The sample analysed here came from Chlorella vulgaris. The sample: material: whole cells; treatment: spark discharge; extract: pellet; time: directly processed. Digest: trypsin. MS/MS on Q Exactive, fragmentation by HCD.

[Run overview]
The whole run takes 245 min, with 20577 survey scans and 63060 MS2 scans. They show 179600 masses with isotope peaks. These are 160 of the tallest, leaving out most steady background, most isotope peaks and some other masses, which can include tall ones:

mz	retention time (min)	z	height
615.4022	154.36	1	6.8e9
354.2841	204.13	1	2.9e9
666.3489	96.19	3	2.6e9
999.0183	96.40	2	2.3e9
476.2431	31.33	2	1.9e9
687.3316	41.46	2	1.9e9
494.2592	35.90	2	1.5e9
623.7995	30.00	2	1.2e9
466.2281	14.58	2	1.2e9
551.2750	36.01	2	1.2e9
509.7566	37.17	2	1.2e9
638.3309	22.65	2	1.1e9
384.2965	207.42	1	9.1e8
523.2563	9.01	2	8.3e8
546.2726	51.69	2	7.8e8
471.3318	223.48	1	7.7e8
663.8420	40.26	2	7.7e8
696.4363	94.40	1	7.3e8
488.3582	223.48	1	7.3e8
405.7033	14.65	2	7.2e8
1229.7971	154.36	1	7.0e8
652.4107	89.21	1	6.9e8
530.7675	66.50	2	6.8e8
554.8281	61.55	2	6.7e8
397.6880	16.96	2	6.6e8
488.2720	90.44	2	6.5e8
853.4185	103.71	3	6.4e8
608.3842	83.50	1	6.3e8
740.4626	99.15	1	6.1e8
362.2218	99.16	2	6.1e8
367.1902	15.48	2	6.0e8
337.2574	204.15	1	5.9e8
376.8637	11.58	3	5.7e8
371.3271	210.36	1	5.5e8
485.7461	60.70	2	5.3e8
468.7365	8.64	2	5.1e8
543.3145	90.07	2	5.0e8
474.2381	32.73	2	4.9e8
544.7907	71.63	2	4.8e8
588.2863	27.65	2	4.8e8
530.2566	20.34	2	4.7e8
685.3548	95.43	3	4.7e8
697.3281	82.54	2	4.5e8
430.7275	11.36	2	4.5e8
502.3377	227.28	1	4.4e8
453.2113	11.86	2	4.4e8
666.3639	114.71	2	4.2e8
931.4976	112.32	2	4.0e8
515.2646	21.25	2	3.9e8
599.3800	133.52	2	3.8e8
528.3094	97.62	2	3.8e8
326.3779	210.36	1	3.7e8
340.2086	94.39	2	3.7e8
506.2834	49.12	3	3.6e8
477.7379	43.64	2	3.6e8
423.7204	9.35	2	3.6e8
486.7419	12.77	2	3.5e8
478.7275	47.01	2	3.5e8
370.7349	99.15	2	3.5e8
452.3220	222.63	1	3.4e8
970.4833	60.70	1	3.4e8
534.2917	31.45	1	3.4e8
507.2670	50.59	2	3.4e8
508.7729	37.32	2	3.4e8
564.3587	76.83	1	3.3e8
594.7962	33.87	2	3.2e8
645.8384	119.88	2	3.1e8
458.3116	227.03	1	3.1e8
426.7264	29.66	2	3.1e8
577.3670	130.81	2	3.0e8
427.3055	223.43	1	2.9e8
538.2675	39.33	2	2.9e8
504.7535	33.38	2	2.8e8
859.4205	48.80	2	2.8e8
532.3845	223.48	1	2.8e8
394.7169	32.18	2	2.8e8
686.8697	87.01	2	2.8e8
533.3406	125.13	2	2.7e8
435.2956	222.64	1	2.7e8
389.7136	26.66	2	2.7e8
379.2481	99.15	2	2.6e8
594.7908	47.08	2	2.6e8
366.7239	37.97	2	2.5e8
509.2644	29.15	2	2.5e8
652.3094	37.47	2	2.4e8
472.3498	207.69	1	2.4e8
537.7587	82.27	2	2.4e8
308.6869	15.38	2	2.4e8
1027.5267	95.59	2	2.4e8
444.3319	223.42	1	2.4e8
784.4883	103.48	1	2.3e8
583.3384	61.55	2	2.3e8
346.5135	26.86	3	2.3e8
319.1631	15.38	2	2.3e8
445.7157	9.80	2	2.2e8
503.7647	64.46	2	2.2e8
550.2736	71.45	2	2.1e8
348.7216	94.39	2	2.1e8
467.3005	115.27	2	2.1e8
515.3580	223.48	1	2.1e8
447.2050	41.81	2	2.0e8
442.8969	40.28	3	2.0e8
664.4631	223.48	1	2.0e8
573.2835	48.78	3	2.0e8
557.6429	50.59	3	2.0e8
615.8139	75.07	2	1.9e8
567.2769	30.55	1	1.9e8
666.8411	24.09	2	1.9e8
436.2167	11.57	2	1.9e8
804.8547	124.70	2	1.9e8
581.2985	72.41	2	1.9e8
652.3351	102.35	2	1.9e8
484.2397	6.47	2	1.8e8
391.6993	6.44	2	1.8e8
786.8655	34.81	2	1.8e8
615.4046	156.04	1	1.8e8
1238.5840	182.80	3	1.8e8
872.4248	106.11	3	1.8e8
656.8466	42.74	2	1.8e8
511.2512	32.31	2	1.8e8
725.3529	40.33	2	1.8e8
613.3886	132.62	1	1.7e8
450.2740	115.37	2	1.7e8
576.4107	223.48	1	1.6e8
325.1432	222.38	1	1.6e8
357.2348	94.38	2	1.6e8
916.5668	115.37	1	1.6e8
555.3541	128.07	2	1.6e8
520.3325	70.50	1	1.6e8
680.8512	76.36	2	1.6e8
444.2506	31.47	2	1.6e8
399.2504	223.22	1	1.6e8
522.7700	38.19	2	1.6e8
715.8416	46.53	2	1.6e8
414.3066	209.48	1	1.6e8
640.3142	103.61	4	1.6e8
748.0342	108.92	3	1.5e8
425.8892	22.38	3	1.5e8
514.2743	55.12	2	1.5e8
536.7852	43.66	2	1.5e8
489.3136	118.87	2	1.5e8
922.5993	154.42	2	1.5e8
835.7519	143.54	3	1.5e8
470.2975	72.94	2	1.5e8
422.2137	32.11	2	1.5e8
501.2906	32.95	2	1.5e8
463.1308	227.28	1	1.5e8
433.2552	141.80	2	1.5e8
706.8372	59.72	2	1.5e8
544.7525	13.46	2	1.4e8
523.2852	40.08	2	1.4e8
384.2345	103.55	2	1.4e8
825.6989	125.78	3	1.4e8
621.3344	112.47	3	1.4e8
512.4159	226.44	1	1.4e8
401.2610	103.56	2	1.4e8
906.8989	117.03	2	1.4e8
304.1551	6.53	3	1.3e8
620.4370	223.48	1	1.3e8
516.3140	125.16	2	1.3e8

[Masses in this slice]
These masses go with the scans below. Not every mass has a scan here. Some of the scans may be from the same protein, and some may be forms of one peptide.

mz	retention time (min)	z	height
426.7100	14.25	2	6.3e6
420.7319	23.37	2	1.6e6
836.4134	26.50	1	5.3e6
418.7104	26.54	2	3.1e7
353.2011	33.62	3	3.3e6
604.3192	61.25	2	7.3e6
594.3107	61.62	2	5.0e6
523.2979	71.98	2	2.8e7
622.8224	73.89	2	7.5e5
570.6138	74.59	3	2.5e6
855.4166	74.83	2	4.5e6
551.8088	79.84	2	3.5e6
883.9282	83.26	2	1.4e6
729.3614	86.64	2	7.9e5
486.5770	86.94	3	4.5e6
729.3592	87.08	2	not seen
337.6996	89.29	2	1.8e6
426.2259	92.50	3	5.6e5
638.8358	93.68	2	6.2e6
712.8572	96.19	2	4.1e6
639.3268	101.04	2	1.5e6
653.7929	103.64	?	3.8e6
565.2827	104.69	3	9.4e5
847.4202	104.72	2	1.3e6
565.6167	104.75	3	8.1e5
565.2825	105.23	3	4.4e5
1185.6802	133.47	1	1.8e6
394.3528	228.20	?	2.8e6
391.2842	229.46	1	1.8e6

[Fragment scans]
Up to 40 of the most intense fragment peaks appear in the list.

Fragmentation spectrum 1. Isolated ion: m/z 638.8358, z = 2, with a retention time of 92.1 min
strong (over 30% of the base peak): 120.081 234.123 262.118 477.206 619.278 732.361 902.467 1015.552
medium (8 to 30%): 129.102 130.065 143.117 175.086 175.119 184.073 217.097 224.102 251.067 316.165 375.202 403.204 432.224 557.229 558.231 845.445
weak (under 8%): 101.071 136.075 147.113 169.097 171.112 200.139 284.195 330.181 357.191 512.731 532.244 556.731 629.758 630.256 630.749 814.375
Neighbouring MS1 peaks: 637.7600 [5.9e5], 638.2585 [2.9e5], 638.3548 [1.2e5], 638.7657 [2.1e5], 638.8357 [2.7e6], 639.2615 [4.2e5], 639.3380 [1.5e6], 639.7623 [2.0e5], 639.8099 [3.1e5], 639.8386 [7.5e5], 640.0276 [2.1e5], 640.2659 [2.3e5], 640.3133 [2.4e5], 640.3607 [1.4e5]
Annotated peaks:
m/z 175.119: y1+ +R
m/z 403.204: y3+ +NN
m/z 532.244: y4+ +E
m/z 619.278: y5+ +S
m/z 732.361: y6+ +L
m/z 845.445: y7+ +L
m/z 902.467: y8+ +G
m/z 1015.552: y9+ +I
m/z 262.118: b2+ +NF
m/z 375.202: b3+ +I
m/z 432.224: b4+ +G
m/z 357.191: b3-H2O+
m/z 234.123: a2+
m/z 143.117: internal IG-CO
m/z 171.112: internal IG
m/z 284.195: internal IGL
m/z 120.081: imm(F)
Peptide: NFIGLLSENNR 0.99
From: ATP synthase subunit O, mitochondrial (D9Q98_000578, A0A9D4TYM1)

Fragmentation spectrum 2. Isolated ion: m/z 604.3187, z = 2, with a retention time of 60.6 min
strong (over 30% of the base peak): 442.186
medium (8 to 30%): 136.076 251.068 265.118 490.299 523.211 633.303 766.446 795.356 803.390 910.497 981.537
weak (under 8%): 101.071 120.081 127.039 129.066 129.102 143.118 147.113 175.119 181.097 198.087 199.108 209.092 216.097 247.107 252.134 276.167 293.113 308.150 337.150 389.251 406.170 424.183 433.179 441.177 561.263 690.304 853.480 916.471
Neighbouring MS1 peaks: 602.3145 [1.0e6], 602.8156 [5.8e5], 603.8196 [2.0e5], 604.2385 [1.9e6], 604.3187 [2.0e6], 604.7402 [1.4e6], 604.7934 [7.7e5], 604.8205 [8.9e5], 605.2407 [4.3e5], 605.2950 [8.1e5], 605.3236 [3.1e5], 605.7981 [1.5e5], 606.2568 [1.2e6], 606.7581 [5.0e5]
Annotated peaks:
m/z 175.119: y1+ +R
m/z 276.167: y2+ +T
m/z 389.251: y3+ +I
m/z 490.299: y4+ +T
m/z 766.446: y6+ +YI
m/z 853.480: y7+ +S
m/z 910.497: y8+ +G
m/z 981.537: y9+ +A
m/z 209.092: b2-H2O+
m/z 337.150: b4-H2O+
m/z 424.183: b5-H2O+
m/z 199.108: a2+
m/z 101.071: internal AG-CO
m/z 129.066: internal AG
m/z 198.087: internal AGS-H2O
m/z 216.097: internal AGS
m/z 136.076: imm(Y)
Peptide: EPAGSYITITR 0.99
From: Uncharacterized protein (D9Q98_007254, A0A9D4YVB2)

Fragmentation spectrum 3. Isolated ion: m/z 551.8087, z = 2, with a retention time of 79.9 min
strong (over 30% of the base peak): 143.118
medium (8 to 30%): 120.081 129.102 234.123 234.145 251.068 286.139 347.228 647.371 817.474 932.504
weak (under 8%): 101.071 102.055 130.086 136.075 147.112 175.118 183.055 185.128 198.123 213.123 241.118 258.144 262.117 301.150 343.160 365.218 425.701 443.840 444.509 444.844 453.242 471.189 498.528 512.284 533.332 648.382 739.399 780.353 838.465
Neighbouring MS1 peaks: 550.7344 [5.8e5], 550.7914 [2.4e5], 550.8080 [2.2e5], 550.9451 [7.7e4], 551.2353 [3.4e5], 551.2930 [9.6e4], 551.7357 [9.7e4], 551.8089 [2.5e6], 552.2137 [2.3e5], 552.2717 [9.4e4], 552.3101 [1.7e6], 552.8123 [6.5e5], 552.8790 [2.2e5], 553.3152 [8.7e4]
Annotated peaks:
m/z 147.112: y1+ +K
m/z 234.145: y2+ +S
m/z 347.228: y3+ +L
m/z 533.332: y5+ +SV
m/z 647.371: y6+ +N
m/z 817.474: y8+ +GL
m/z 932.504: y9+ +D
m/z 286.139: b2+ +(+57.02)-ID
m/z 343.160: b3+ +G
m/z 129.102: y1-H2O+
m/z 130.086: y1-NH3+
m/z 143.118: a1+
m/z 258.144: a2+
m/z 301.150: internal NSV
Peptide: (+57.02)-IDGLNSVLSK 0.85
From: ATP synthase subunit O, mitochondrial (D9Q98_000578, A0A9D4TYM1)

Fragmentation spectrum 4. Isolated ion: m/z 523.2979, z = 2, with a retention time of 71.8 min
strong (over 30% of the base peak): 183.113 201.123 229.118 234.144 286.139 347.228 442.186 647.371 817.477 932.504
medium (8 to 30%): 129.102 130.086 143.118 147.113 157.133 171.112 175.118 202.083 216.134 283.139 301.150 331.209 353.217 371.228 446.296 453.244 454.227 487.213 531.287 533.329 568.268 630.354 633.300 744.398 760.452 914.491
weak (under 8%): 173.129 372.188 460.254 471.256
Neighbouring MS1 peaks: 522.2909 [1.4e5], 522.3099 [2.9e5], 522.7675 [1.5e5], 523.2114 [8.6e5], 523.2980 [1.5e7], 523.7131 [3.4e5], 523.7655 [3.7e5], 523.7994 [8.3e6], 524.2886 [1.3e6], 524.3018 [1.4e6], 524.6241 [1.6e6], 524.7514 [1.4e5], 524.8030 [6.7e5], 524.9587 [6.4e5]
Relative to scan 3, the neutral mass is about 57.02 Da lighter. Shared peaks include scan 3's y1+, y2+, y3+, y5+, y6+, y8+ and y9+. Shifted by that mass: scan 3's b2+ to 229.118, b3+ to 286.139.
Annotated peaks:
m/z 147.113: y1+ +K
m/z 234.144: y2+ +S
m/z 347.228: y3+ +L
m/z 446.296: y4+ +V
m/z 533.329: y5+ +S
m/z 647.371: y6+ +N
m/z 760.452: y7+ +L
m/z 817.477: y8+ +G
m/z 932.504: y9+ +D
m/z 229.118: b2+ +ID
m/z 286.139: b3+ +G
m/z 129.102: y1-H2O+
m/z 130.086: y1-NH3+
m/z 216.134: y2-H2O+
m/z 914.491: y9-H2O+
m/z 201.123: a2+
m/z 143.118: internal GL-CO
m/z 171.112: internal GL
m/z 202.083: internal NS
m/z 283.139: internal NSV-H2O
m/z 301.150: internal NSV
m/z 372.188: internal GLNS
Peptide: IDGLNSVLSK 0.99
From: ATP synthase subunit O, mitochondrial (D9Q98_000578, A0A9D4TYM1)

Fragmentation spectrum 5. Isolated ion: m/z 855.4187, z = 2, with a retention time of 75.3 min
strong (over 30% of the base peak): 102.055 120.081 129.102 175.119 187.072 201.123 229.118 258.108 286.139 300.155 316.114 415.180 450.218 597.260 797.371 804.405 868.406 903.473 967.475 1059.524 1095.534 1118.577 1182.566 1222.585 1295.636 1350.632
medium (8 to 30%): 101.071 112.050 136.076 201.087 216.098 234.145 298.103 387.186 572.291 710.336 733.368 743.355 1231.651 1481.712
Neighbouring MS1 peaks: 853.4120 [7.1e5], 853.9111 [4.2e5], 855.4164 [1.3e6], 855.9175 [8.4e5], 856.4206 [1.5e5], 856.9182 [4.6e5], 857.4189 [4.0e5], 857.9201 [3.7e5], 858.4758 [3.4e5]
Annotated peaks:
m/z 234.145: y2+ +SK
m/z 450.218: y4+ +SE
m/z 710.336: y6+ +LM(+15.99)
m/z 797.371: y7+ +S
m/z 868.406: y8+ +A
m/z 967.475: y9+ +V
m/z 1095.534: y10+ +Q
m/z 1182.566: y11+ +S
m/z 1481.712: y14+ +GEL
m/z 229.118: b2+ +VE
m/z 286.139: b3+ +G
m/z 415.180: b4+ +E
m/z 743.355: b7+ +LSQ
m/z 129.102: y1-H2O+
m/z 733.368: y7-CH4SO+
m/z 804.405: y8-CH4SO+
m/z 903.473: y9-CH4SO+
m/z 1231.651: y12-CH4SO+
m/z 201.123: a2+
m/z 387.186: a4+
m/z 187.072: internal EG
m/z 216.098: internal SQ
m/z 298.103: internal EGE-H2O
m/z 300.155: internal GEL
m/z 316.114: internal EGE
m/z 101.071: imm(Q)
m/z 102.055: imm(E)
Peptide: VEGELSQVASLM(+15.99)SESK 0.99
From: ATP synthase subunit O, mitochondrial (D9Q98_000578, A0A9D4TYM1)

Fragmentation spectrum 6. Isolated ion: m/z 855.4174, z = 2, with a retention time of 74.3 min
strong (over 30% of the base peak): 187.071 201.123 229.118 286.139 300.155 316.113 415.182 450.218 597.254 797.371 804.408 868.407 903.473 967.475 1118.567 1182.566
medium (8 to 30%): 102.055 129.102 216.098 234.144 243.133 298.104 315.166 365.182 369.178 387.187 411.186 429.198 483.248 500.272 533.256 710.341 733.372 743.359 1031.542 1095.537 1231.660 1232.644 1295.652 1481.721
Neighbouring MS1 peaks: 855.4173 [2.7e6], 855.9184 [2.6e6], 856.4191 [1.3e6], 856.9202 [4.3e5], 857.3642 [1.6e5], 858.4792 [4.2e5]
The same precursor as scan 5. The peaks in common include that scan's y4+, y6+, y7+, y8+, y9+, y10+, y11+ and y14+.
Annotated peaks:
m/z 234.144: y2+ +SK
m/z 450.218: y4+ +SE
m/z 597.254: y5+ +M(+15.99)
m/z 710.341: y6+ +L
m/z 797.371: y7+ +S
m/z 868.407: y8+ +A
m/z 967.475: y9+ +V
m/z 1095.537: y10+ +Q
m/z 1182.566: y11+ +S
m/z 1295.652: y12+ +L
m/z 1481.721: y14+ +GE
m/z 229.118: b2+ +VE
m/z 286.139: b3+ +G
m/z 415.182: b4+ +E
m/z 743.359: b7+ +LSQ
m/z 129.102: y1-H2O+
m/z 533.256: y5-CH4SO+
m/z 733.372: y7-CH4SO+
m/z 804.408: y8-CH4SO+
m/z 903.473: y9-CH4SO+
m/z 1031.542: y10-CH4SO+
m/z 1118.567: y11-CH4SO+
m/z 1231.660: y12-CH4SO+
m/z 201.123: a2+
m/z 387.187: a4+
m/z 187.071: internal EG
m/z 216.098: internal SQ
m/z 243.133: internal EL
m/z 298.104: internal EGE-H2O
m/z 300.155: internal GEL
m/z 315.166: internal SQV
m/z 316.113: internal EGE
m/z 429.198: internal EGEL
m/z 102.055: imm(E)
Peptide: VEGELSQVASLM(+15.99)SESK 0.99
From: ATP synthase subunit O, mitochondrial (D9Q98_000578, A0A9D4TYM1)

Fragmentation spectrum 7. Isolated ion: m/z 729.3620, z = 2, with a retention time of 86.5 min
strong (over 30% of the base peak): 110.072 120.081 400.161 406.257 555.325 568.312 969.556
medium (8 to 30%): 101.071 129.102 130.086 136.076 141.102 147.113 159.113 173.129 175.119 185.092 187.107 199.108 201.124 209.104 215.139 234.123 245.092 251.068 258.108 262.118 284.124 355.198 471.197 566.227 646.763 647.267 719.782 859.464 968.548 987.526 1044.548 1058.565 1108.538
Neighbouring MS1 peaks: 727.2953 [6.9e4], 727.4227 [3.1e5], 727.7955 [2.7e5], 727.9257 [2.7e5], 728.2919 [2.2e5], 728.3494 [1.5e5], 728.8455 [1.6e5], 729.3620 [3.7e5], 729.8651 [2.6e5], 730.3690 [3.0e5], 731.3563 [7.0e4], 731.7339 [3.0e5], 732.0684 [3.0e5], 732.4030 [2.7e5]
Annotated peaks:
m/z 175.119: y1+ +R
m/z 555.325: y5+
m/z 987.526: y9+
m/z 1058.565: y10+ +A
m/z 400.161: b3+ +DFH
m/z 471.197: b4+ +A
m/z 245.092: b2-H2O+
m/z 284.124: internal ADP
m/z 110.072: imm(H)
m/z 120.081: imm(F)
Peptide: DFHAFVADPSVPR 0.90
From: ATP synthase subunit O, mitochondrial (D9Q98_000578, A0A9D4TYM1)

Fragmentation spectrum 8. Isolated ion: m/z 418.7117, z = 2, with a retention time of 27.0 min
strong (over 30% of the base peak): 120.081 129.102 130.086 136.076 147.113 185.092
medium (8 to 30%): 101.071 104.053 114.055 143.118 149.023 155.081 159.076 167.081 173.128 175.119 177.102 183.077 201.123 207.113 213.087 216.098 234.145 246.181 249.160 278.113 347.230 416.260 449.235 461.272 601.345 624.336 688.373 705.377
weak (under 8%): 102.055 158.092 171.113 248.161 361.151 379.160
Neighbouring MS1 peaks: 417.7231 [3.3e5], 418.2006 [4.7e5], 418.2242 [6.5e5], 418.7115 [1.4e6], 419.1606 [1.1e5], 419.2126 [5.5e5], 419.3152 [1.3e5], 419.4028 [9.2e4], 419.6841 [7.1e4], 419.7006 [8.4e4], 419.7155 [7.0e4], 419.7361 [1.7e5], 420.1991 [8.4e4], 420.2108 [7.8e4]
Annotated peaks:
m/z 147.113: y1+ +K
m/z 248.161: y2+ +T
m/z 705.377: y7+
m/z 361.151: b4+
m/z 129.102: y1-H2O+
m/z 130.086: y1-NH3+
m/z 104.053: imm(M)
Peptide: MGATDITK 0.98
From: ATP synthase subunit O, mitochondrial (D9Q98_000578, A0A9D4TYM1)

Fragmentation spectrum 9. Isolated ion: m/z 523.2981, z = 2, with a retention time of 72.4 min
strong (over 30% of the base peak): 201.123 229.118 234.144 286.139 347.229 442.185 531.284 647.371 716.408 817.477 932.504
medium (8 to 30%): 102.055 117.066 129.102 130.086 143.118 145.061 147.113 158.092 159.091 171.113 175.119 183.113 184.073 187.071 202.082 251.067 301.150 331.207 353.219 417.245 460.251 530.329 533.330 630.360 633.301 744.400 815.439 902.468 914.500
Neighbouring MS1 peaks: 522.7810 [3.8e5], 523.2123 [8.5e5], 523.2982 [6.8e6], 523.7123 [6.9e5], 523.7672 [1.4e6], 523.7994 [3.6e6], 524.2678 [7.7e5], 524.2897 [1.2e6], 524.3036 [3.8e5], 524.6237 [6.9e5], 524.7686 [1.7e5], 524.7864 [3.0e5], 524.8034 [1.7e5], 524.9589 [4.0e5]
Same precursor as scan 4. Recurring here: scan 4's b3+, y1+, y2+, y3+, y5+, y6+, y8+ and y9+.
Annotated peaks:
m/z 147.113: y1+ +K
m/z 234.144: y2+ +S
m/z 347.229: y3+ +L
m/z 533.330: y5+ +SV
m/z 647.371: y6+ +N
m/z 817.477: y8+ +GL
m/z 932.504: y9+ +D
m/z 229.118: b2+ +ID
m/z 286.139: b3+ +G
m/z 129.102: y1-H2O+
m/z 130.086: y1-NH3+
m/z 914.500: y9-H2O+
m/z 201.123: a2+
m/z 143.118: internal GL-CO
m/z 171.113: internal GL
m/z 184.073: internal NS-H2O
m/z 202.082: internal NS
m/z 301.150: internal NSV
Peptide: IDGLNSVLSK 0.99
From: ATP synthase subunit O, mitochondrial (D9Q98_000578, A0A9D4TYM1)

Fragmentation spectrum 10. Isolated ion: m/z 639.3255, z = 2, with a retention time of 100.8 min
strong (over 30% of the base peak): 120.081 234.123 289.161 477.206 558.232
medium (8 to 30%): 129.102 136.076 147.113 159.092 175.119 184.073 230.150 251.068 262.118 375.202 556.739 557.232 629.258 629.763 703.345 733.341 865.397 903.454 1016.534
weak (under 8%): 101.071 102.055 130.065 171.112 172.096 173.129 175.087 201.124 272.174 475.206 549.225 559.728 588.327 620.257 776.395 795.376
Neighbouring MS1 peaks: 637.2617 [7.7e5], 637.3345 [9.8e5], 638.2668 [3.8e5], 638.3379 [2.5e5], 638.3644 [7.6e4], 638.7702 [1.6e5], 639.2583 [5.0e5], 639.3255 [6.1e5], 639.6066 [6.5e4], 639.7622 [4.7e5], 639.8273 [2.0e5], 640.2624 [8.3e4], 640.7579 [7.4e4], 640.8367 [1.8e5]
Relative to scan 1, this peptide measures about 0.98 Da heavier. The peaks in common include scan 1's b2+, b3+ and y1+. Moved by the same mass: scan 1's y5+ to 620.257, y6+ to 733.341, y8+ to 903.454, y9+ to 1016.534.
Annotated peaks:
m/z 175.119: y1+ +R
m/z 289.161: y2+ +N
m/z 620.257: y5+ +SEN(+0.98)
m/z 733.341: y6+ +L
m/z 903.454: y8+ +GL
m/z 1016.534: y9+ +I
m/z 262.118: b2+ +NF
m/z 375.202: b3+ +I
m/z 234.123: a2+
m/z 102.055: imm(E)
m/z 120.081: imm(F)
Peptide: NFIGLLSEN(+0.98)NR 0.98
From: ATP synthase subunit O, mitochondrial (D9Q98_000578, A0A9D4TYM1)

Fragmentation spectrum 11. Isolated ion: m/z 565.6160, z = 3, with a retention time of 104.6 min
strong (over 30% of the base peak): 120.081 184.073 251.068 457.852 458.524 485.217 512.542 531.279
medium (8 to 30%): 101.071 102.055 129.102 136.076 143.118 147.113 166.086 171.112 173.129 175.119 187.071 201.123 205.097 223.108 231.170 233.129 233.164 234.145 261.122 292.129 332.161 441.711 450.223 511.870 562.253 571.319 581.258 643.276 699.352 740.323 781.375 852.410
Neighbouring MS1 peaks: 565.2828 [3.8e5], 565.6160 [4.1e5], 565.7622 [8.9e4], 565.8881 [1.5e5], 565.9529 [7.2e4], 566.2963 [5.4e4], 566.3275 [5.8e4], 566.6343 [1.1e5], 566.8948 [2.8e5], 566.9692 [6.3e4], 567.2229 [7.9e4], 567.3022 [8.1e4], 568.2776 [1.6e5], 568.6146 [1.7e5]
Annotated peaks:
m/z 147.113: y1+ +K
m/z 234.145: y2+ +S
m/z 450.223: y4+ +SE
m/z 581.258: y5+ +M
m/z 781.375: y7+ +SL
m/z 852.410: y8+ +A
m/z 129.102: y1-H2O+
m/z 201.123: a2+
m/z 101.071: imm(Q)
m/z 102.055: imm(E)
Peptide: VEGELSQVASLMSESK at M+1 0.90
From: ATP synthase subunit O, mitochondrial (D9Q98_000578, A0A9D4TYM1)

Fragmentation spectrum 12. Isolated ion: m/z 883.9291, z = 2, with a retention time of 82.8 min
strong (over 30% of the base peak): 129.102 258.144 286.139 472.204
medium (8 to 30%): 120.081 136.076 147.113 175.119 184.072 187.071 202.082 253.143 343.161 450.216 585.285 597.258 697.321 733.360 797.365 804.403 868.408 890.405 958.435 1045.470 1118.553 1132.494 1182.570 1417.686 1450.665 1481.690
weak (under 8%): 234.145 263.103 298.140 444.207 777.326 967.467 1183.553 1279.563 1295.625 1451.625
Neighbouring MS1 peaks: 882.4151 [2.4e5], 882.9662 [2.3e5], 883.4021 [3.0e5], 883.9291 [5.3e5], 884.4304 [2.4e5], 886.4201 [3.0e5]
Compared with scan 5, this peptide measures about 57.02 Da heavier. Recurring here: scan 5's y2+, y4+, y7+, y8+, y9+, y11+ and y14+. Shifted by that mass: that scan's b2+ to 286.139, b3+ to 343.161, b4+ to 472.204.
Annotated peaks:
m/z 147.113: y1+ +K
m/z 234.145: y2+ +S
m/z 450.216: y4+ +SE
m/z 597.258: y5+ +M(+15.99)
m/z 797.365: y7+ +SL
m/z 868.408: y8+ +A
m/z 967.467: y9+ +V
m/z 1182.570: y11+ +SQ
m/z 1481.690: y14+ +GEL
m/z 286.139: b2+ +(+57.02)-VE
m/z 343.161: b3+ +G
m/z 472.204: b4+ +E
m/z 585.285: b5+ +L
m/z 804.403: y8-CH4SO+
m/z 129.102: a1+
m/z 258.144: a2+
m/z 444.207: a4+
m/z 187.071: internal EG
Peptide: (+57.02)-VEGELSQVASLM(+15.99)SESK 0.70 / VE(+57.02)GELSQVASLM(+15.99)SESK 0.05
Too few site-determining ions to place the modification firmly.
From: ATP synthase subunit O, mitochondrial (D9Q98_000578, A0A9D4TYM1), if the peptide is right

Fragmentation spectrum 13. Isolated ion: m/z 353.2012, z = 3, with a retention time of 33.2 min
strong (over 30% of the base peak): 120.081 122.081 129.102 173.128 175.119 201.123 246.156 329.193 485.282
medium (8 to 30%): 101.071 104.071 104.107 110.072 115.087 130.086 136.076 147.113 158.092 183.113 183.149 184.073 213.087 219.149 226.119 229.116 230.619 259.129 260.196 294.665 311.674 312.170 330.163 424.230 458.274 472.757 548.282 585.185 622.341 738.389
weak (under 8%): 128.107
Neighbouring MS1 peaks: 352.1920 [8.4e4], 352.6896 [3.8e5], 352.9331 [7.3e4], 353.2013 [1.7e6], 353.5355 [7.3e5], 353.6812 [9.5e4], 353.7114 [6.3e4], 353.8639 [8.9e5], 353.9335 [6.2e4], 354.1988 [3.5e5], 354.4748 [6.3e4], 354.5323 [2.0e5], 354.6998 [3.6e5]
Annotated peaks:
m/z 175.119: y1+ +R
m/z 329.193: y3+ +PG
m/z 485.282: y5+ +GV
m/z 622.341: y6+ +H
m/z 311.674: y6++
m/z 424.230: y8++ +PQ
m/z 472.757: y9++ +P
m/z 158.092: y1-NH3+
m/z 312.170: y3-NH3+
m/z 183.149: a2+
m/z 101.071: imm(Q)
m/z 110.072: imm(H)
Peptide: LPPQHGVPGR 0.99
From: ATP synthase subunit O, mitochondrial (D9Q98_000578, A0A9D4TYM1)

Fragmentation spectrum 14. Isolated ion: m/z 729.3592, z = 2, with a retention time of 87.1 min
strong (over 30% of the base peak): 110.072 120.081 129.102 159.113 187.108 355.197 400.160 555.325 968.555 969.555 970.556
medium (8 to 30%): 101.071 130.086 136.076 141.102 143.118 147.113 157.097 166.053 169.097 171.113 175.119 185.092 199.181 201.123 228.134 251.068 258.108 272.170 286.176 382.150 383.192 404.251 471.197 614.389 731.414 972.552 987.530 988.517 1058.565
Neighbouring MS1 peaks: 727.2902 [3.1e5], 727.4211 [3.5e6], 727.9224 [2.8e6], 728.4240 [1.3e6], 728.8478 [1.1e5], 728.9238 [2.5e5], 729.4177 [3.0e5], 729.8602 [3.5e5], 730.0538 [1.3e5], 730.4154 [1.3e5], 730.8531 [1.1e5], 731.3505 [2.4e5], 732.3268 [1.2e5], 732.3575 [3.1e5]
The same precursor as scan 7. The peaks in common include that scan's b3+, b4+, y1+, y5+, y9+ and y10+.
Annotated peaks:
m/z 175.119: y1+ +R
m/z 272.170: y2+ +P
m/z 555.325: y5+ +PSV
m/z 987.530: y9+
m/z 1058.565: y10+ +A
m/z 400.160: b3+ +DFH
m/z 471.197: b4+ +A
m/z 382.150: b3-H2O+
m/z 383.192: internal VADP
m/z 110.072: imm(H)
m/z 120.081: imm(F)
Peptide: DFHAFVADPSVPR 0.90
From: ATP synthase subunit O, mitochondrial (D9Q98_000578, A0A9D4TYM1)

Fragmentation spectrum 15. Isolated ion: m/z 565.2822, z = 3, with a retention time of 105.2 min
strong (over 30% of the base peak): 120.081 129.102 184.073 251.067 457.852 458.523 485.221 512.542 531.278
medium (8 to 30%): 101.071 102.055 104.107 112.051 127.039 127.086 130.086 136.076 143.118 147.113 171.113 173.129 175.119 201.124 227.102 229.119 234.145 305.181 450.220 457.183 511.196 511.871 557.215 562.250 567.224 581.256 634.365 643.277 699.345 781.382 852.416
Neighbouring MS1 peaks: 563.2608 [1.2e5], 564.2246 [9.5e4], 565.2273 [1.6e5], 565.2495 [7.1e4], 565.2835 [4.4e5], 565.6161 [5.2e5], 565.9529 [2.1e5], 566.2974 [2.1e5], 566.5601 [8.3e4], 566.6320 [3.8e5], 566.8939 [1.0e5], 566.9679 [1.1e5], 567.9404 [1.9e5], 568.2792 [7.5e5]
Compared with scan 6, this peptide measures about 16.00 Da lighter. Shared peaks include that scan's b2+, y2+ and y4+. Moved by the same mass: that scan's y5+ to 581.256, y7+ to 781.382, y8+ to 852.416.
Annotated peaks:
m/z 147.113: y1+ +K
m/z 234.145: y2+ +S
m/z 450.220: y4+ +SE
m/z 581.256: y5+ +M
m/z 781.382: y7+ +SL
m/z 852.416: y8+ +A
m/z 229.119: b2+ +VE
m/z 129.102: y1-H2O+
m/z 130.086: y1-NH3+
m/z 201.124: a2+
m/z 101.071: imm(Q)
m/z 102.055: imm(E)
Peptide: VEGELSQVASLMSESK 0.90
From: ATP synthase subunit O, mitochondrial (D9Q98_000578, A0A9D4TYM1)

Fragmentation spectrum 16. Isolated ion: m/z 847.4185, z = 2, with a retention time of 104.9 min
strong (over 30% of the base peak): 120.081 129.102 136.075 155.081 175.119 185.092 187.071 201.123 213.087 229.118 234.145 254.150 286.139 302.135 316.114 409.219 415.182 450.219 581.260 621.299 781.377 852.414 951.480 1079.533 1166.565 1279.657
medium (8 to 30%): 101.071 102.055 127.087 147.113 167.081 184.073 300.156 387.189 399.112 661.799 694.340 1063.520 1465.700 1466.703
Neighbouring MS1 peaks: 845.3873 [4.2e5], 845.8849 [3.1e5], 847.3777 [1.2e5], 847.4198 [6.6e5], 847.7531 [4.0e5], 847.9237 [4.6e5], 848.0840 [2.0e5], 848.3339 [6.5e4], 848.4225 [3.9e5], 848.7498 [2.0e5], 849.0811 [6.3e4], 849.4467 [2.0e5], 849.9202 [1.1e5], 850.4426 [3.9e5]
The same neutral mass as scan 15, in a different charge state and at about the same time. Shared peaks include that scan's b2+, y1+, y2+, y4+, y5+, y7+ and y8+.
Annotated peaks:
m/z 147.113: y1+ +K
m/z 234.145: y2+ +S
m/z 450.219: y4+ +SE
m/z 581.260: y5+ +M
m/z 694.340: y6+ +L
m/z 781.377: y7+ +S
m/z 852.414: y8+ +A
m/z 951.480: y9+ +V
m/z 1079.533: y10+ +Q
m/z 1166.565: y11+ +S
m/z 1279.657: y12+ +L
m/z 1465.700: y14+ +GE
m/z 229.118: b2+ +VE
m/z 286.139: b3+ +G
m/z 415.182: b4+ +E
m/z 129.102: y1-H2O+
m/z 201.123: a2+
m/z 387.189: a4+
m/z 187.071: internal EG
m/z 300.156: internal GEL
m/z 316.114: internal EGE
m/z 101.071: imm(Q)
m/z 102.055: imm(E)
m/z 1466.703: y14+ isotope
Peptide: VEGELSQVASLMSESK 0.99
From: ATP synthase subunit O, mitochondrial (D9Q98_000578, A0A9D4TYM1)

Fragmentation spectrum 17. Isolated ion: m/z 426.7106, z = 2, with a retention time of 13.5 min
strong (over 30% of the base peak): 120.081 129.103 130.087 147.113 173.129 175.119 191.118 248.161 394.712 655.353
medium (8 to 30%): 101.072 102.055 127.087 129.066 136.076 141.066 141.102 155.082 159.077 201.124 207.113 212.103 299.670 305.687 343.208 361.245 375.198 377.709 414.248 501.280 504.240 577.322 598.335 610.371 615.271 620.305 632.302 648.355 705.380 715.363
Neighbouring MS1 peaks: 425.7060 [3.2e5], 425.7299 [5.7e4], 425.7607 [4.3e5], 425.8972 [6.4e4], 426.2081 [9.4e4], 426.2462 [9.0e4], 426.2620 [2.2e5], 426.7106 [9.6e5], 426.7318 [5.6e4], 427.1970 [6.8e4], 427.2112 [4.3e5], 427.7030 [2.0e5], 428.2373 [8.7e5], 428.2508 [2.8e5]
Compared with scan 8, the neutral mass is about 16.00 Da heavier. Shared peaks include scan 8's y1+, y2+ and y7+.
Annotated peaks:
m/z 147.113: y1+ +K
m/z 248.161: y2+ +T
m/z 361.245: y3+ +I
m/z 577.322: y5+ +TD
m/z 648.355: y6+ +A
m/z 705.380: y7+ +G
m/z 129.103: y1-H2O+
m/z 130.087: y1-NH3+
m/z 141.066: b2-CH4SO+
m/z 212.103: b3-CH4SO+
m/z 394.712: precursor-CH4SO++
Peptide: M(+15.99)GATDITK 0.99
From: ATP synthase subunit O, mitochondrial (D9Q98_000578, A0A9D4TYM1)

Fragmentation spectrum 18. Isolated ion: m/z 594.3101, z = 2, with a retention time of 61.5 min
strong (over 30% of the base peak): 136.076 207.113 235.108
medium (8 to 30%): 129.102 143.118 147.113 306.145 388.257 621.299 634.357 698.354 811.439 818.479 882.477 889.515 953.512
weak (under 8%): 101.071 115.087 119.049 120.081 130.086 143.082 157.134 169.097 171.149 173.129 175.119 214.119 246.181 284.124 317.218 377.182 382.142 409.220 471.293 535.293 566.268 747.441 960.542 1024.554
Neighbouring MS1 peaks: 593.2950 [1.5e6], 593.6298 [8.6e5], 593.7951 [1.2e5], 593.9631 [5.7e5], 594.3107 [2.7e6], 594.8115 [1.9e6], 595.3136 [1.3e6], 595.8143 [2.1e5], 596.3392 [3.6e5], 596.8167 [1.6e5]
Annotated peaks:
m/z 147.113: y1+ +K
m/z 246.181: y2+ +V
m/z 317.218: y3+ +A
m/z 388.257: y4+ +A
m/z 535.293: y5+ +M(+15.99)
m/z 698.354: y6+ +Y
m/z 811.439: y7+ +L
m/z 882.477: y8+ +A
m/z 953.512: y9+ +A
m/z 1024.554: y10+ +A
m/z 235.108: b2+ +YA
m/z 306.145: b3+ +A
m/z 377.182: b4+ +A
m/z 129.102: y1-H2O+
m/z 130.086: y1-NH3+
m/z 471.293: y5-CH4SO+
m/z 634.357: y6-CH4SO+
m/z 747.441: y7-CH4SO+
m/z 818.479: y8-CH4SO+
m/z 889.515: y9-CH4SO+
m/z 207.113: a2+
m/z 115.087: internal AA-CO
m/z 143.082: internal AA
m/z 214.119: internal AAA
m/z 382.142: internal YM(+15.99)A
m/z 136.076: imm(Y)
Peptide: YAAALYM(+15.99)AAVK 0.99
From: ATP synthase subunit O, mitochondrial (D9Q98_000578, A0A9D4TYM1)

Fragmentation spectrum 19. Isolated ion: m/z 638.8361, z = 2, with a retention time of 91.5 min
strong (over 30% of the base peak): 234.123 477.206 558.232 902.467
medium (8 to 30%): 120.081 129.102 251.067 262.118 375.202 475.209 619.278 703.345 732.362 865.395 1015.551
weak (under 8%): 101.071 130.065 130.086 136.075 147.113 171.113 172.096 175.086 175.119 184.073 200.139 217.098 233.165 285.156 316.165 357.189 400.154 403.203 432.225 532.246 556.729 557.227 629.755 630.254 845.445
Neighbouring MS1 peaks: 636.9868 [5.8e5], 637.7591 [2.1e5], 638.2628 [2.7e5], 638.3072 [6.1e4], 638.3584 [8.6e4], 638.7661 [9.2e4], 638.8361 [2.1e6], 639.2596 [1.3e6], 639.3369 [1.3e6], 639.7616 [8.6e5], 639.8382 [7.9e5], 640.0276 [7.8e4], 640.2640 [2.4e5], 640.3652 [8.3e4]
The same precursor as scan 1. Recurring here: that scan's y1+, y3+, y4+, y5+, y6+, y7+, y8+ and y9+.
Annotated peaks:
m/z 175.119: y1+ +R
m/z 403.203: y3+ +NN
m/z 532.246: y4+ +E
m/z 619.278: y5+ +S
m/z 732.362: y6+ +L
m/z 845.445: y7+ +L
m/z 902.467: y8+ +G
m/z 1015.551: y9+ +I
m/z 262.118: b2+ +NF
m/z 375.202: b3+ +I
m/z 432.225: b4+ +G
m/z 357.189: b3-H2O+
m/z 234.123: a2+
m/z 171.113: internal IG
m/z 120.081: imm(F)
Peptide: NFIGLLSENNR 0.99
From: ATP synthase subunit O, mitochondrial (D9Q98_000578, A0A9D4TYM1)

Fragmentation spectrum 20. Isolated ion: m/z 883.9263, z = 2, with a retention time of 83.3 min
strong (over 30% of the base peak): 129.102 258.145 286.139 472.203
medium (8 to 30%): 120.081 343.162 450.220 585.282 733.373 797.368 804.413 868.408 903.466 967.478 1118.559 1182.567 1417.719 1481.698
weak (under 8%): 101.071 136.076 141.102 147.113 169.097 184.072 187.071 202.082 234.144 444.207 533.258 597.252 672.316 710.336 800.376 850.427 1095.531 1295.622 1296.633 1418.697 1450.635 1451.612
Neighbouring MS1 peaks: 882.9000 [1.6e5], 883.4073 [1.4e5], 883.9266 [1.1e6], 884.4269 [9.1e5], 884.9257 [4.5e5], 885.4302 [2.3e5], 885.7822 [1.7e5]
Relative to scan 5, the neutral mass is about 57.02 Da heavier. Shared peaks include scan 5's y4+, y6+, y7+, y8+, y9+, y10+, y11+ and y14+. Moved by the same mass: scan 5's b2+ to 286.139, b3+ to 343.162, b4+ to 472.203, b7+ to 800.376.
Annotated peaks:
m/z 147.113: y1+ +K
m/z 234.144: y2+ +S
m/z 450.220: y4+ +SE
m/z 597.252: y5+ +M(+15.99)
m/z 710.336: y6+ +L
m/z 797.368: y7+ +S
m/z 868.408: y8+ +A
m/z 967.478: y9+ +V
m/z 1095.531: y10+ +Q
m/z 1182.567: y11+ +S
m/z 1481.698: y14+ +GEL
m/z 286.139: b2+ +(+57.02)-VE
m/z 343.162: b3+ +G
m/z 472.203: b4+ +E
m/z 585.282: b5+ +L
m/z 672.316: b6+ +S
m/z 800.376: b7+ +Q
m/z 533.258: y5-CH4SO+
m/z 733.373: y7-CH4SO+
m/z 804.413: y8-CH4SO+
m/z 1118.559: y11-CH4SO+
m/z 1417.719: y14-CH4SO+
m/z 129.102: a1+
m/z 258.145: a2+
m/z 444.207: a4+
m/z 187.071: internal EG
m/z 101.071: imm(Q)
Peptide: (+57.02)-VEGELSQVASLM(+15.99)SESK 0.75
From: ATP synthase subunit O, mitochondrial (D9Q98_000578, A0A9D4TYM1), if the peptide is right

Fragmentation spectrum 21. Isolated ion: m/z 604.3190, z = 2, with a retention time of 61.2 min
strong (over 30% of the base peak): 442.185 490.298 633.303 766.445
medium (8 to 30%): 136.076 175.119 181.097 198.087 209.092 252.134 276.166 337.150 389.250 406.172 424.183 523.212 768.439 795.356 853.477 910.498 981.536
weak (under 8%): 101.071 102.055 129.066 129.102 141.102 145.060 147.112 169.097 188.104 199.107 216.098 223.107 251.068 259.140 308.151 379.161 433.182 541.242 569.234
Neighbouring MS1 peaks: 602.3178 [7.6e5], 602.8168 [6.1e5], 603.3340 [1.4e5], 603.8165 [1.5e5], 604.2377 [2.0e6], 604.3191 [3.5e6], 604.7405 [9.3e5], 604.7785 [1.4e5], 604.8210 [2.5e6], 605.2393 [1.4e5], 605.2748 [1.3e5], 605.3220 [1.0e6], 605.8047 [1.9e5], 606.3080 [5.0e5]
Same precursor as scan 2. Shared peaks include scan 2's y1+, y2+, y3+, y4+, y6+, y7+, y8+ and y9+.
Annotated peaks:
m/z 175.119: y1+ +R
m/z 276.166: y2+ +T
m/z 389.250: y3+ +I
m/z 490.298: y4+ +T
m/z 766.445: y6+ +YI
m/z 853.477: y7+ +S
m/z 910.498: y8+ +G
m/z 981.536: y9+ +A
m/z 259.140: y2-NH3+
m/z 209.092: b2-H2O+
m/z 337.150: b4-H2O+
m/z 424.183: b5-H2O+
m/z 102.055: a1+
m/z 199.107: a2+
m/z 101.071: internal AG-CO
m/z 129.066: internal AG
m/z 141.102: internal PA-CO
m/z 145.060: internal GS
m/z 169.097: internal PA
m/z 198.087: internal AGS-H2O
m/z 216.098: internal AGS
m/z 379.161: internal AGSY
m/z 136.076: imm(Y)
Peptide: EPAGSYITITR 0.99
From: Uncharacterized protein (D9Q98_007254, A0A9D4YVB2)

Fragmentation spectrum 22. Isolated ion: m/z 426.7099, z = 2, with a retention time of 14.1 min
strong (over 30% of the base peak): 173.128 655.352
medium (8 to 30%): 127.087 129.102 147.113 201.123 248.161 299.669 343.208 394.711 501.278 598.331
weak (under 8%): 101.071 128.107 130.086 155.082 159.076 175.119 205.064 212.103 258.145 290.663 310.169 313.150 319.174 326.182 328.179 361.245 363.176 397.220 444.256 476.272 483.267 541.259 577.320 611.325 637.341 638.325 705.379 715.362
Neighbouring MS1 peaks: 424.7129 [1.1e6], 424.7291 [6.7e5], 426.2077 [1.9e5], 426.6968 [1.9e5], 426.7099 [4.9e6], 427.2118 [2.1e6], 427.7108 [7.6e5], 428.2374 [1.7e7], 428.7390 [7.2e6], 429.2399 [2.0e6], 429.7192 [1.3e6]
The same precursor as scan 17. Recurring here: that scan's y1+, y2+, y3+, y5+ and y7+.
Annotated peaks:
m/z 147.113: y1+ +K
m/z 248.161: y2+ +T
m/z 361.245: y3+ +I
m/z 476.272: y4+ +D
m/z 577.320: y5+ +T
m/z 705.379: y7+ +GA
m/z 205.064: b2+ +M(+15.99)G
m/z 129.102: y1-H2O+
m/z 130.086: y1-NH3+
m/z 212.103: b3-CH4SO+
m/z 313.150: b4-CH4SO+
m/z 541.259: b6-CH4SO+
m/z 394.711: precursor-CH4SO++
Peptide: M(+15.99)GATDITK 0.90
From: ATP synthase subunit O, mitochondrial (D9Q98_000578, A0A9D4TYM1)

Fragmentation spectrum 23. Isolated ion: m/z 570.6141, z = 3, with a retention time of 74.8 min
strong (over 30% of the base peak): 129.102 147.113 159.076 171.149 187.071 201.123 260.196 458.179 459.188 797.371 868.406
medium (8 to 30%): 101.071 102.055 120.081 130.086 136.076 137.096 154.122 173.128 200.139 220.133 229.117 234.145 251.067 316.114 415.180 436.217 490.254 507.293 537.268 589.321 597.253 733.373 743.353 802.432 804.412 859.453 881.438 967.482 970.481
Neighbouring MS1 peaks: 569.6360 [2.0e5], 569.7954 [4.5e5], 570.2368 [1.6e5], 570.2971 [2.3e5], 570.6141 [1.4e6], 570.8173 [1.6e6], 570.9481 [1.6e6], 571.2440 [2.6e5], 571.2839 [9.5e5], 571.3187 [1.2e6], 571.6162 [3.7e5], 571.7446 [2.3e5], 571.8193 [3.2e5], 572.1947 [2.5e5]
The same neutral mass as scan 6, in a different charge state. Shared peaks include that scan's b2+, b4+, b7+, y2+, y5+, y7+, y8+ and y9+.
Annotated peaks:
m/z 147.113: y1+ +K
m/z 234.145: y2+ +S
m/z 597.253: y5+ +M(+15.99)SE
m/z 797.371: y7+ +SL
m/z 868.406: y8+ +A
m/z 967.482: y9+ +V
m/z 229.117: b2+ +VE
m/z 415.180: b4+ +GE
m/z 743.353: b7+ +LSQ
m/z 129.102: y1-H2O+
m/z 130.086: y1-NH3+
m/z 733.373: y7-CH4SO+
m/z 804.412: y8-CH4SO+
m/z 201.123: a2+
m/z 316.114: internal EGE
m/z 101.071: imm(Q)
m/z 102.055: imm(E)
Peptide: VEGELSQVASLM(+15.99)SESK 0.99
From: ATP synthase subunit O, mitochondrial (D9Q98_000578, A0A9D4TYM1)

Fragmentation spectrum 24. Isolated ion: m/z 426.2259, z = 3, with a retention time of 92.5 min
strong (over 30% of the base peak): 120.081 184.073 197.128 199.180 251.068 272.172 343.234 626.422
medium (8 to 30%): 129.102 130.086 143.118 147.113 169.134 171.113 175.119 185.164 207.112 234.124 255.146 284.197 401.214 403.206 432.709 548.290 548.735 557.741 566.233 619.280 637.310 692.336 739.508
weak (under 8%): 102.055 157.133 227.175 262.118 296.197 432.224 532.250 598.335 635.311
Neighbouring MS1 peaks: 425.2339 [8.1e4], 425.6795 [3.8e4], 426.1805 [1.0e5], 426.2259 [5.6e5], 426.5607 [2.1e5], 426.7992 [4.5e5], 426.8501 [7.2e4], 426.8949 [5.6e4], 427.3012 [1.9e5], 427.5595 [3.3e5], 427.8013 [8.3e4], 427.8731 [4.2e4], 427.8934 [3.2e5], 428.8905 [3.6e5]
Same neutral mass as scan 1, at another charge and at about the same time. Shared peaks include scan 1's b2+, b4+, y1+, y3+, y4+ and y5+.
Annotated peaks:
m/z 175.119: y1+ +R
m/z 403.206: y3+ +NN
m/z 532.250: y4+ +E
m/z 619.280: y5+ +S
m/z 262.118: b2+ +NF
m/z 432.224: b4+ +IG
m/z 234.124: a2+
m/z 284.197: internal IGL
m/z 102.055: imm(E)
m/z 120.081: imm(F)
Peptide: NFIGLLSENNR 0.99
From: ATP synthase subunit O, mitochondrial (D9Q98_000578, A0A9D4TYM1)

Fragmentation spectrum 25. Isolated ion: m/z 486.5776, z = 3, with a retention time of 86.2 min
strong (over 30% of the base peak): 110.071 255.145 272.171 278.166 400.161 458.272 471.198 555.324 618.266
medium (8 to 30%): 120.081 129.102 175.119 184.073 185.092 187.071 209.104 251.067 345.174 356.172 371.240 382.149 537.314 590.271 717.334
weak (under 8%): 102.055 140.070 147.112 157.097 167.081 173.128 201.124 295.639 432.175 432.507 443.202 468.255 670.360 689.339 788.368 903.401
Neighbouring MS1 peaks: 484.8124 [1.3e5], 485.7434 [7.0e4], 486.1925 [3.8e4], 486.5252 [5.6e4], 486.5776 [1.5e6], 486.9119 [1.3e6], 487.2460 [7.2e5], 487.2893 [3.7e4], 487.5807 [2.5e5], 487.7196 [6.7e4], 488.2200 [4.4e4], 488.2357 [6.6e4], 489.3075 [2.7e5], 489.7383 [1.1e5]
The same neutral mass as scan 7, at another charge and at about the same time. Recurring here: that scan's b3+, b4+, y1+ and y5+.
Annotated peaks:
m/z 175.119: y1+ +R
m/z 272.171: y2+ +P
m/z 371.240: y3+ +V
m/z 458.272: y4+ +S
m/z 555.324: y5+ +P
m/z 278.166: y5++
m/z 400.161: b3+ +DFH
m/z 471.198: b4+ +A
m/z 618.266: b5+ +F
m/z 717.334: b6+ +V
m/z 788.368: b7+ +A
m/z 903.401: b8+ +D
m/z 255.145: y2-NH3+
m/z 537.314: y5-H2O+
m/z 382.149: b3-H2O+
m/z 443.202: b8-H2O++
m/z 590.271: a5+
m/z 689.339: a6+
m/z 157.097: internal PS-CO
m/z 167.081: internal PS-H2O
m/z 185.092: internal PS
m/z 187.071: internal AD
m/z 209.104: internal HA
m/z 356.172: internal FHA
m/z 110.071: imm(H)
m/z 120.081: imm(F)
Peptide: DFHAFVADPSVPR 0.99
From: ATP synthase subunit O, mitochondrial (D9Q98_000578, A0A9D4TYM1)

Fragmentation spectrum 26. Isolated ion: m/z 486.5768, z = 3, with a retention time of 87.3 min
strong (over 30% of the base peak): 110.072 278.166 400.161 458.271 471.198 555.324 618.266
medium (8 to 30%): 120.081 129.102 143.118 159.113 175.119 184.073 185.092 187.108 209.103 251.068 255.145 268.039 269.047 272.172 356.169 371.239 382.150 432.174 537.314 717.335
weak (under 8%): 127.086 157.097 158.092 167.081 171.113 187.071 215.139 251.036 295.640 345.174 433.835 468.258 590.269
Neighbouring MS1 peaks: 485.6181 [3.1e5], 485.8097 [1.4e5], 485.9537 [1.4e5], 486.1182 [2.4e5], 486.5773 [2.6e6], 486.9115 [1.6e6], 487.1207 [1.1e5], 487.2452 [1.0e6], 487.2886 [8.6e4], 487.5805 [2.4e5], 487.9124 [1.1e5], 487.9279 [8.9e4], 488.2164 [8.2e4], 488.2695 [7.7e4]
Same neutral mass as scan 7, at another charge. The peaks in common include that scan's b3+, b4+, y1+ and y5+.
Annotated peaks:
m/z 175.119: y1+ +R
m/z 272.172: y2+ +P
m/z 371.239: y3+ +V
m/z 458.271: y4+ +S
m/z 555.324: y5+ +P
m/z 278.166: y5++
m/z 400.161: b3+ +DFH
m/z 471.198: b4+ +A
m/z 618.266: b5+ +F
m/z 717.335: b6+ +V
m/z 158.092: y1-NH3+
m/z 255.145: y2-NH3+
m/z 537.314: y5-H2O+
m/z 382.150: b3-H2O+
m/z 590.269: a5+
m/z 143.118: internal VA-CO
m/z 157.097: internal PS-CO
m/z 159.113: internal SV-CO
m/z 167.081: internal PS-H2O
m/z 171.113: internal VA
m/z 185.092: internal PS
m/z 187.071: internal AD
m/z 187.108: internal SV
m/z 209.103: internal HA
m/z 356.169: internal FHA
m/z 110.072: imm(H)
m/z 120.081: imm(F)
Peptide: DFHAFVADPSVPR 0.99
From: ATP synthase subunit O, mitochondrial (D9Q98_000578, A0A9D4TYM1)

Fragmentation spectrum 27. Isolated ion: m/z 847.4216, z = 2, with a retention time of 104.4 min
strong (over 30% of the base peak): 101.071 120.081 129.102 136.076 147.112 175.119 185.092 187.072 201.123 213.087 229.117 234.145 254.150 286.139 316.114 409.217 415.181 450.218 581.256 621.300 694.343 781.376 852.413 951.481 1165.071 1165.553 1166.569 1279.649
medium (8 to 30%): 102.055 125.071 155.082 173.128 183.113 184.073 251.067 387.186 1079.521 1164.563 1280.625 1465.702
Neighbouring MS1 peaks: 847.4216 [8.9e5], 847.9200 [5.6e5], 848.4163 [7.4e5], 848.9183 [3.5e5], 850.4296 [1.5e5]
The same neutral mass as scan 15, in a different charge state. Recurring here: that scan's b2+, y1+, y2+, y4+, y5+, y7+ and y8+.
Annotated peaks:
m/z 147.112: y1+ +K
m/z 234.145: y2+ +S
m/z 450.218: y4+ +SE
m/z 581.256: y5+ +M
m/z 694.343: y6+ +L
m/z 781.376: y7+ +S
m/z 852.413: y8+ +A
m/z 951.481: y9+ +V
m/z 1166.569: y11+ +SQ
m/z 1279.649: y12+ +L
m/z 1465.702: y14+ +GE
m/z 229.117: b2+ +VE
m/z 286.139: b3+ +G
m/z 415.181: b4+ +E
m/z 129.102: y1-H2O+
m/z 201.123: a2+
m/z 387.186: a4+
m/z 187.072: internal EG
m/z 316.114: internal EGE
m/z 101.071: imm(Q)
m/z 102.055: imm(E)
Peptide: VEGELSQVASLMSESK 0.99
From: ATP synthase subunit O, mitochondrial (D9Q98_000578, A0A9D4TYM1)

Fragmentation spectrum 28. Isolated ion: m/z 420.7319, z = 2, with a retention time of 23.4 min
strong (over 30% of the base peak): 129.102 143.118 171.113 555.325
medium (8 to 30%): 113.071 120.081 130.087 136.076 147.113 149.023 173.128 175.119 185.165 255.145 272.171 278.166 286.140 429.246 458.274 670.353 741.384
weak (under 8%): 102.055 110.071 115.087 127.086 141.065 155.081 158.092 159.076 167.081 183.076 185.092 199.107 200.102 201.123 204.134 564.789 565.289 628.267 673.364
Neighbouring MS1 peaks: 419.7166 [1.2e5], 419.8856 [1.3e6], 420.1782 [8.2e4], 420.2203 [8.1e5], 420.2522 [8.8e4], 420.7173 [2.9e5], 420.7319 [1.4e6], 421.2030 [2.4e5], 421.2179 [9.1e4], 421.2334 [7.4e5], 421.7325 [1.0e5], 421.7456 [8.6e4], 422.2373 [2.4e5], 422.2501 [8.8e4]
Against scan 14, the neutral mass is about 617.25 Da lighter. Shared peaks include scan 14's y1+, y2+ and y5+.
Annotated peaks:
m/z 175.119: y1+ +R
m/z 272.171: y2+ +P
m/z 458.274: y4+ +SV
m/z 555.325: y5+ +P
m/z 278.166: y5++
m/z 670.353: y6+ +D
m/z 741.384: y7+ +A
m/z 171.113: b2+ +VA
m/z 286.140: b3+ +D
m/z 158.092: y1-NH3+
m/z 255.145: y2-NH3+
m/z 143.118: a2+
m/z 167.081: internal PS-H2O
m/z 185.092: internal PS
Peptide: VADPSVPR 0.99
From: ATP synthase subunit O, mitochondrial (D9Q98_000578, A0A9D4TYM1)

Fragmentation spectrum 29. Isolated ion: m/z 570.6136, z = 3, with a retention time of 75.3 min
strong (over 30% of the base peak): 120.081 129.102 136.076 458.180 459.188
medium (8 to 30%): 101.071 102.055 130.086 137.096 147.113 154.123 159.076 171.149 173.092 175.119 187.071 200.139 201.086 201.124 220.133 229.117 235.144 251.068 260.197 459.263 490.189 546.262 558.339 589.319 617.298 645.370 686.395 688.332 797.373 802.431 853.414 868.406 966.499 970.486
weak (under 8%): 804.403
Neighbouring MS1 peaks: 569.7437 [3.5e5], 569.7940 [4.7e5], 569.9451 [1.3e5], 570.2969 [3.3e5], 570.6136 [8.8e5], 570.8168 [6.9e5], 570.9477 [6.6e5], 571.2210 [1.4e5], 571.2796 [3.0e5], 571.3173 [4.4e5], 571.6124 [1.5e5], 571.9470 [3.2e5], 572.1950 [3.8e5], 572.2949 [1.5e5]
Same neutral mass as scan 6, at another charge. The peaks in common include scan 6's b2+, y7+ and y8+.
Annotated peaks:
m/z 147.113: y1+ +K
m/z 797.373: y7+
m/z 868.406: y8+ +A
m/z 229.117: b2+ +VE
m/z 129.102: y1-H2O+
m/z 130.086: y1-NH3+
m/z 173.092: y3-H2O++
m/z 201.124: a2+
m/z 101.071: imm(Q)
m/z 102.055: imm(E)
Peptide: VEGELSQVASLM(+15.99)SESK 0.90
From: ATP synthase subunit O, mitochondrial (D9Q98_000578, A0A9D4TYM1)

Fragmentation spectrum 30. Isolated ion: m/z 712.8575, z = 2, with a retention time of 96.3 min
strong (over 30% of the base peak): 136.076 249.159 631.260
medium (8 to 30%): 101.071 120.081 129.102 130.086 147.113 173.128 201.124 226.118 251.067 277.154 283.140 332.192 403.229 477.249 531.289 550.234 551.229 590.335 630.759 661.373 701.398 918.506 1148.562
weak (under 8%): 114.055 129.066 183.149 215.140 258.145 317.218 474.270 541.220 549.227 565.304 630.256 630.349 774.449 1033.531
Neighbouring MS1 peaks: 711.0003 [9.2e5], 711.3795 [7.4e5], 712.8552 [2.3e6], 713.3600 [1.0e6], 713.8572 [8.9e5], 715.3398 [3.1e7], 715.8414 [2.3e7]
Annotated peaks:
m/z 147.113: y1+ +K
m/z 317.218: y3+ +GI
m/z 477.249: y4+ +C(+57.02)
m/z 590.335: y5+ +L
m/z 661.373: y6+ +A
m/z 774.449: y7+ +L
m/z 918.506: y9+ +GS
m/z 1033.531: y10+ +D
m/z 1148.562: y11+ +D
m/z 277.154: b2+ +YL
m/z 129.102: y1-H2O+
m/z 130.086: y1-NH3+
m/z 249.159: a2+
m/z 173.128: internal SL-CO
m/z 201.124: internal SL
m/z 258.145: internal GSL
m/z 136.076: imm(Y)
Peptide: YLDDGSLALC(+57.02)GIK 0.99
From: Uncharacterized protein (D9Q98_007254, A0A9D4YVB2)

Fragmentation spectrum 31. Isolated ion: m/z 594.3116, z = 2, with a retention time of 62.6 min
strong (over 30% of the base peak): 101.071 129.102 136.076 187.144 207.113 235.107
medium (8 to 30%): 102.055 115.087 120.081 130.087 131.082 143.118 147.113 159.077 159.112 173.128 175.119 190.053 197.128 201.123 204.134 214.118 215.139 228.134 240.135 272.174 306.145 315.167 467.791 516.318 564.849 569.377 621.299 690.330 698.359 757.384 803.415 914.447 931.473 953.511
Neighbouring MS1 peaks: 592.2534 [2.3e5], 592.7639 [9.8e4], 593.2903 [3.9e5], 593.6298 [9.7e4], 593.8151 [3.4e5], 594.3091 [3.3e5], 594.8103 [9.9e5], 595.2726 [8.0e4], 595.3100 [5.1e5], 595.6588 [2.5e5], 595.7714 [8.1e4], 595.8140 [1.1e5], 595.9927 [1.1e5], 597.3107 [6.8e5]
Same precursor as scan 18. Recurring here: scan 18's b2+, b3+, y1+, y6+ and y9+.
Annotated peaks:
m/z 147.113: y1+ +K
m/z 698.359: y6+
m/z 953.511: y9+ +AAL
m/z 235.107: b2+ +YA
m/z 306.145: b3+ +A
m/z 129.102: y1-H2O+
m/z 130.087: y1-NH3+
m/z 207.113: a2+
m/z 214.118: internal AAA
m/z 136.076: imm(Y)
Peptide: YAAALYM(+15.99)AAVK 0.90
From: ATP synthase subunit O, mitochondrial (D9Q98_000578, A0A9D4TYM1)

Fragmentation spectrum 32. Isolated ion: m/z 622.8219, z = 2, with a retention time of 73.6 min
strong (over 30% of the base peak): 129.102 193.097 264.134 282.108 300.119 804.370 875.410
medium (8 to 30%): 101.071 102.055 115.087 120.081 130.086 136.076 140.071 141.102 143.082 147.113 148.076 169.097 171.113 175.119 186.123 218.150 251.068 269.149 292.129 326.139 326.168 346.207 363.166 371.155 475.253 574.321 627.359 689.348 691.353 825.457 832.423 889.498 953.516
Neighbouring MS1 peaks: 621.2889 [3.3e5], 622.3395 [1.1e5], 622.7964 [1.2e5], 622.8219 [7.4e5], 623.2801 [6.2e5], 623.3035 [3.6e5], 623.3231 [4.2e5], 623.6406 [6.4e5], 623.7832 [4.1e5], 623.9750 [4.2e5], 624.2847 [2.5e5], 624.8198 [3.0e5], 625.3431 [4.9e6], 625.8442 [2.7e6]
Annotated peaks:
m/z 147.113: y1+ +K
m/z 953.516: y9+
m/z 292.129: b2+ +(+57.02)-YA
m/z 363.166: b3+ +A
m/z 129.102: y1-H2O+
m/z 130.086: y1-NH3+
m/z 193.097: a1+
m/z 264.134: a2+
m/z 136.076: imm(Y)
Peptide: (+57.02)-YAAALYM(+15.99)AAVK 0.30
From: ATP synthase subunit O, mitochondrial (D9Q98_000578, A0A9D4TYM1), if the peptide is right

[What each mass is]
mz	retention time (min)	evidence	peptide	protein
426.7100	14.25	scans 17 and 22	M(+15.99)GATDITK	ATP synthase subunit O, mitochondrial (A0A9D4TYM1)
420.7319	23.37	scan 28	VADPSVPR	ATP synthase subunit O, mitochondrial (A0A9D4TYM1)
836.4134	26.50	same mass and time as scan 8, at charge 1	MGATDITK	ATP synthase subunit O, mitochondrial (A0A9D4TYM1)
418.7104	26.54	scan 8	MGATDITK	ATP synthase subunit O, mitochondrial (A0A9D4TYM1)
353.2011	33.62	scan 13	LPPQHGVPGR	ATP synthase subunit O, mitochondrial (A0A9D4TYM1)
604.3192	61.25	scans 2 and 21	EPAGSYITITR	Uncharacterized protein (A0A9D4YVB2)
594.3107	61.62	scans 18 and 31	YAAALYM(+15.99)AAVK	ATP synthase subunit O, mitochondrial (A0A9D4TYM1)
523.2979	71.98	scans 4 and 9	IDGLNSVLSK	ATP synthase subunit O, mitochondrial (A0A9D4TYM1)
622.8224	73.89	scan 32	(+57.02)-YAAALYM(+15.99)AAVK (only a guess)	ATP synthase subunit O, mitochondrial (A0A9D4TYM1), if the peptide is right
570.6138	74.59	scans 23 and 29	VEGELSQVASLM(+15.99)SESK	ATP synthase subunit O, mitochondrial (A0A9D4TYM1)
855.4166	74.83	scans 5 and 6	VEGELSQVASLM(+15.99)SESK	ATP synthase subunit O, mitochondrial (A0A9D4TYM1)
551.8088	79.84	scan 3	(+57.02)-IDGLNSVLSK	ATP synthase subunit O, mitochondrial (A0A9D4TYM1)
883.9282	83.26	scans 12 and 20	(+57.02)-VEGELSQVASLM(+15.99)SESK (uncertain)	ATP synthase subunit O, mitochondrial (A0A9D4TYM1), if the peptide is right
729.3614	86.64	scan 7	DFHAFVADPSVPR	ATP synthase subunit O, mitochondrial (A0A9D4TYM1)
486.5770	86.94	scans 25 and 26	DFHAFVADPSVPR	ATP synthase subunit O, mitochondrial (A0A9D4TYM1)
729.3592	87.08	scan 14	DFHAFVADPSVPR	ATP synthase subunit O, mitochondrial (A0A9D4TYM1)
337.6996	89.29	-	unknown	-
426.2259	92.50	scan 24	NFIGLLSENNR	ATP synthase subunit O, mitochondrial (A0A9D4TYM1)
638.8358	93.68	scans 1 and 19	NFIGLLSENNR	ATP synthase subunit O, mitochondrial (A0A9D4TYM1)
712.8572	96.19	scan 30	YLDDGSLALC(+57.02)GIK	Uncharacterized protein (A0A9D4YVB2)
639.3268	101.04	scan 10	NFIGLLSEN(+0.98)NR	ATP synthase subunit O, mitochondrial (A0A9D4TYM1)
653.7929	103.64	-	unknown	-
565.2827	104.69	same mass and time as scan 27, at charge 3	VEGELSQVASLMSESK	ATP synthase subunit O, mitochondrial (A0A9D4TYM1)
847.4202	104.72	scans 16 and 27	VEGELSQVASLMSESK	ATP synthase subunit O, mitochondrial (A0A9D4TYM1)
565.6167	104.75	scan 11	VEGELSQVASLMSESK at M+1	ATP synthase subunit O, mitochondrial (A0A9D4TYM1)
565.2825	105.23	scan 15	VEGELSQVASLMSESK	ATP synthase subunit O, mitochondrial (A0A9D4TYM1)
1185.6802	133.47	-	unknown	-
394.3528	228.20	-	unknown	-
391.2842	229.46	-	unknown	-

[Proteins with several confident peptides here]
- Scans 1, 3, 4, 5, 6, 7, 8, 9, 10, 11, 13, 14, 15, 16, 17, 18, 19, 22, 23, 24, 25, 26, 27, 28, 29 and 31: 8 peptides of ATP synthase subunit O, mitochondrial (D9Q98_000578, A0A9D4TYM1). These scans cover residues 35-55, 62-90 and 94-122 of its 218 residues. Scans 12, 20 and 32 may belong here too.
- Scans 2, 21 and 30: 2 peptides of Uncharacterized protein (D9Q98_007254, A0A9D4YVB2). These scans cover residues 379-402 of its 410 residues.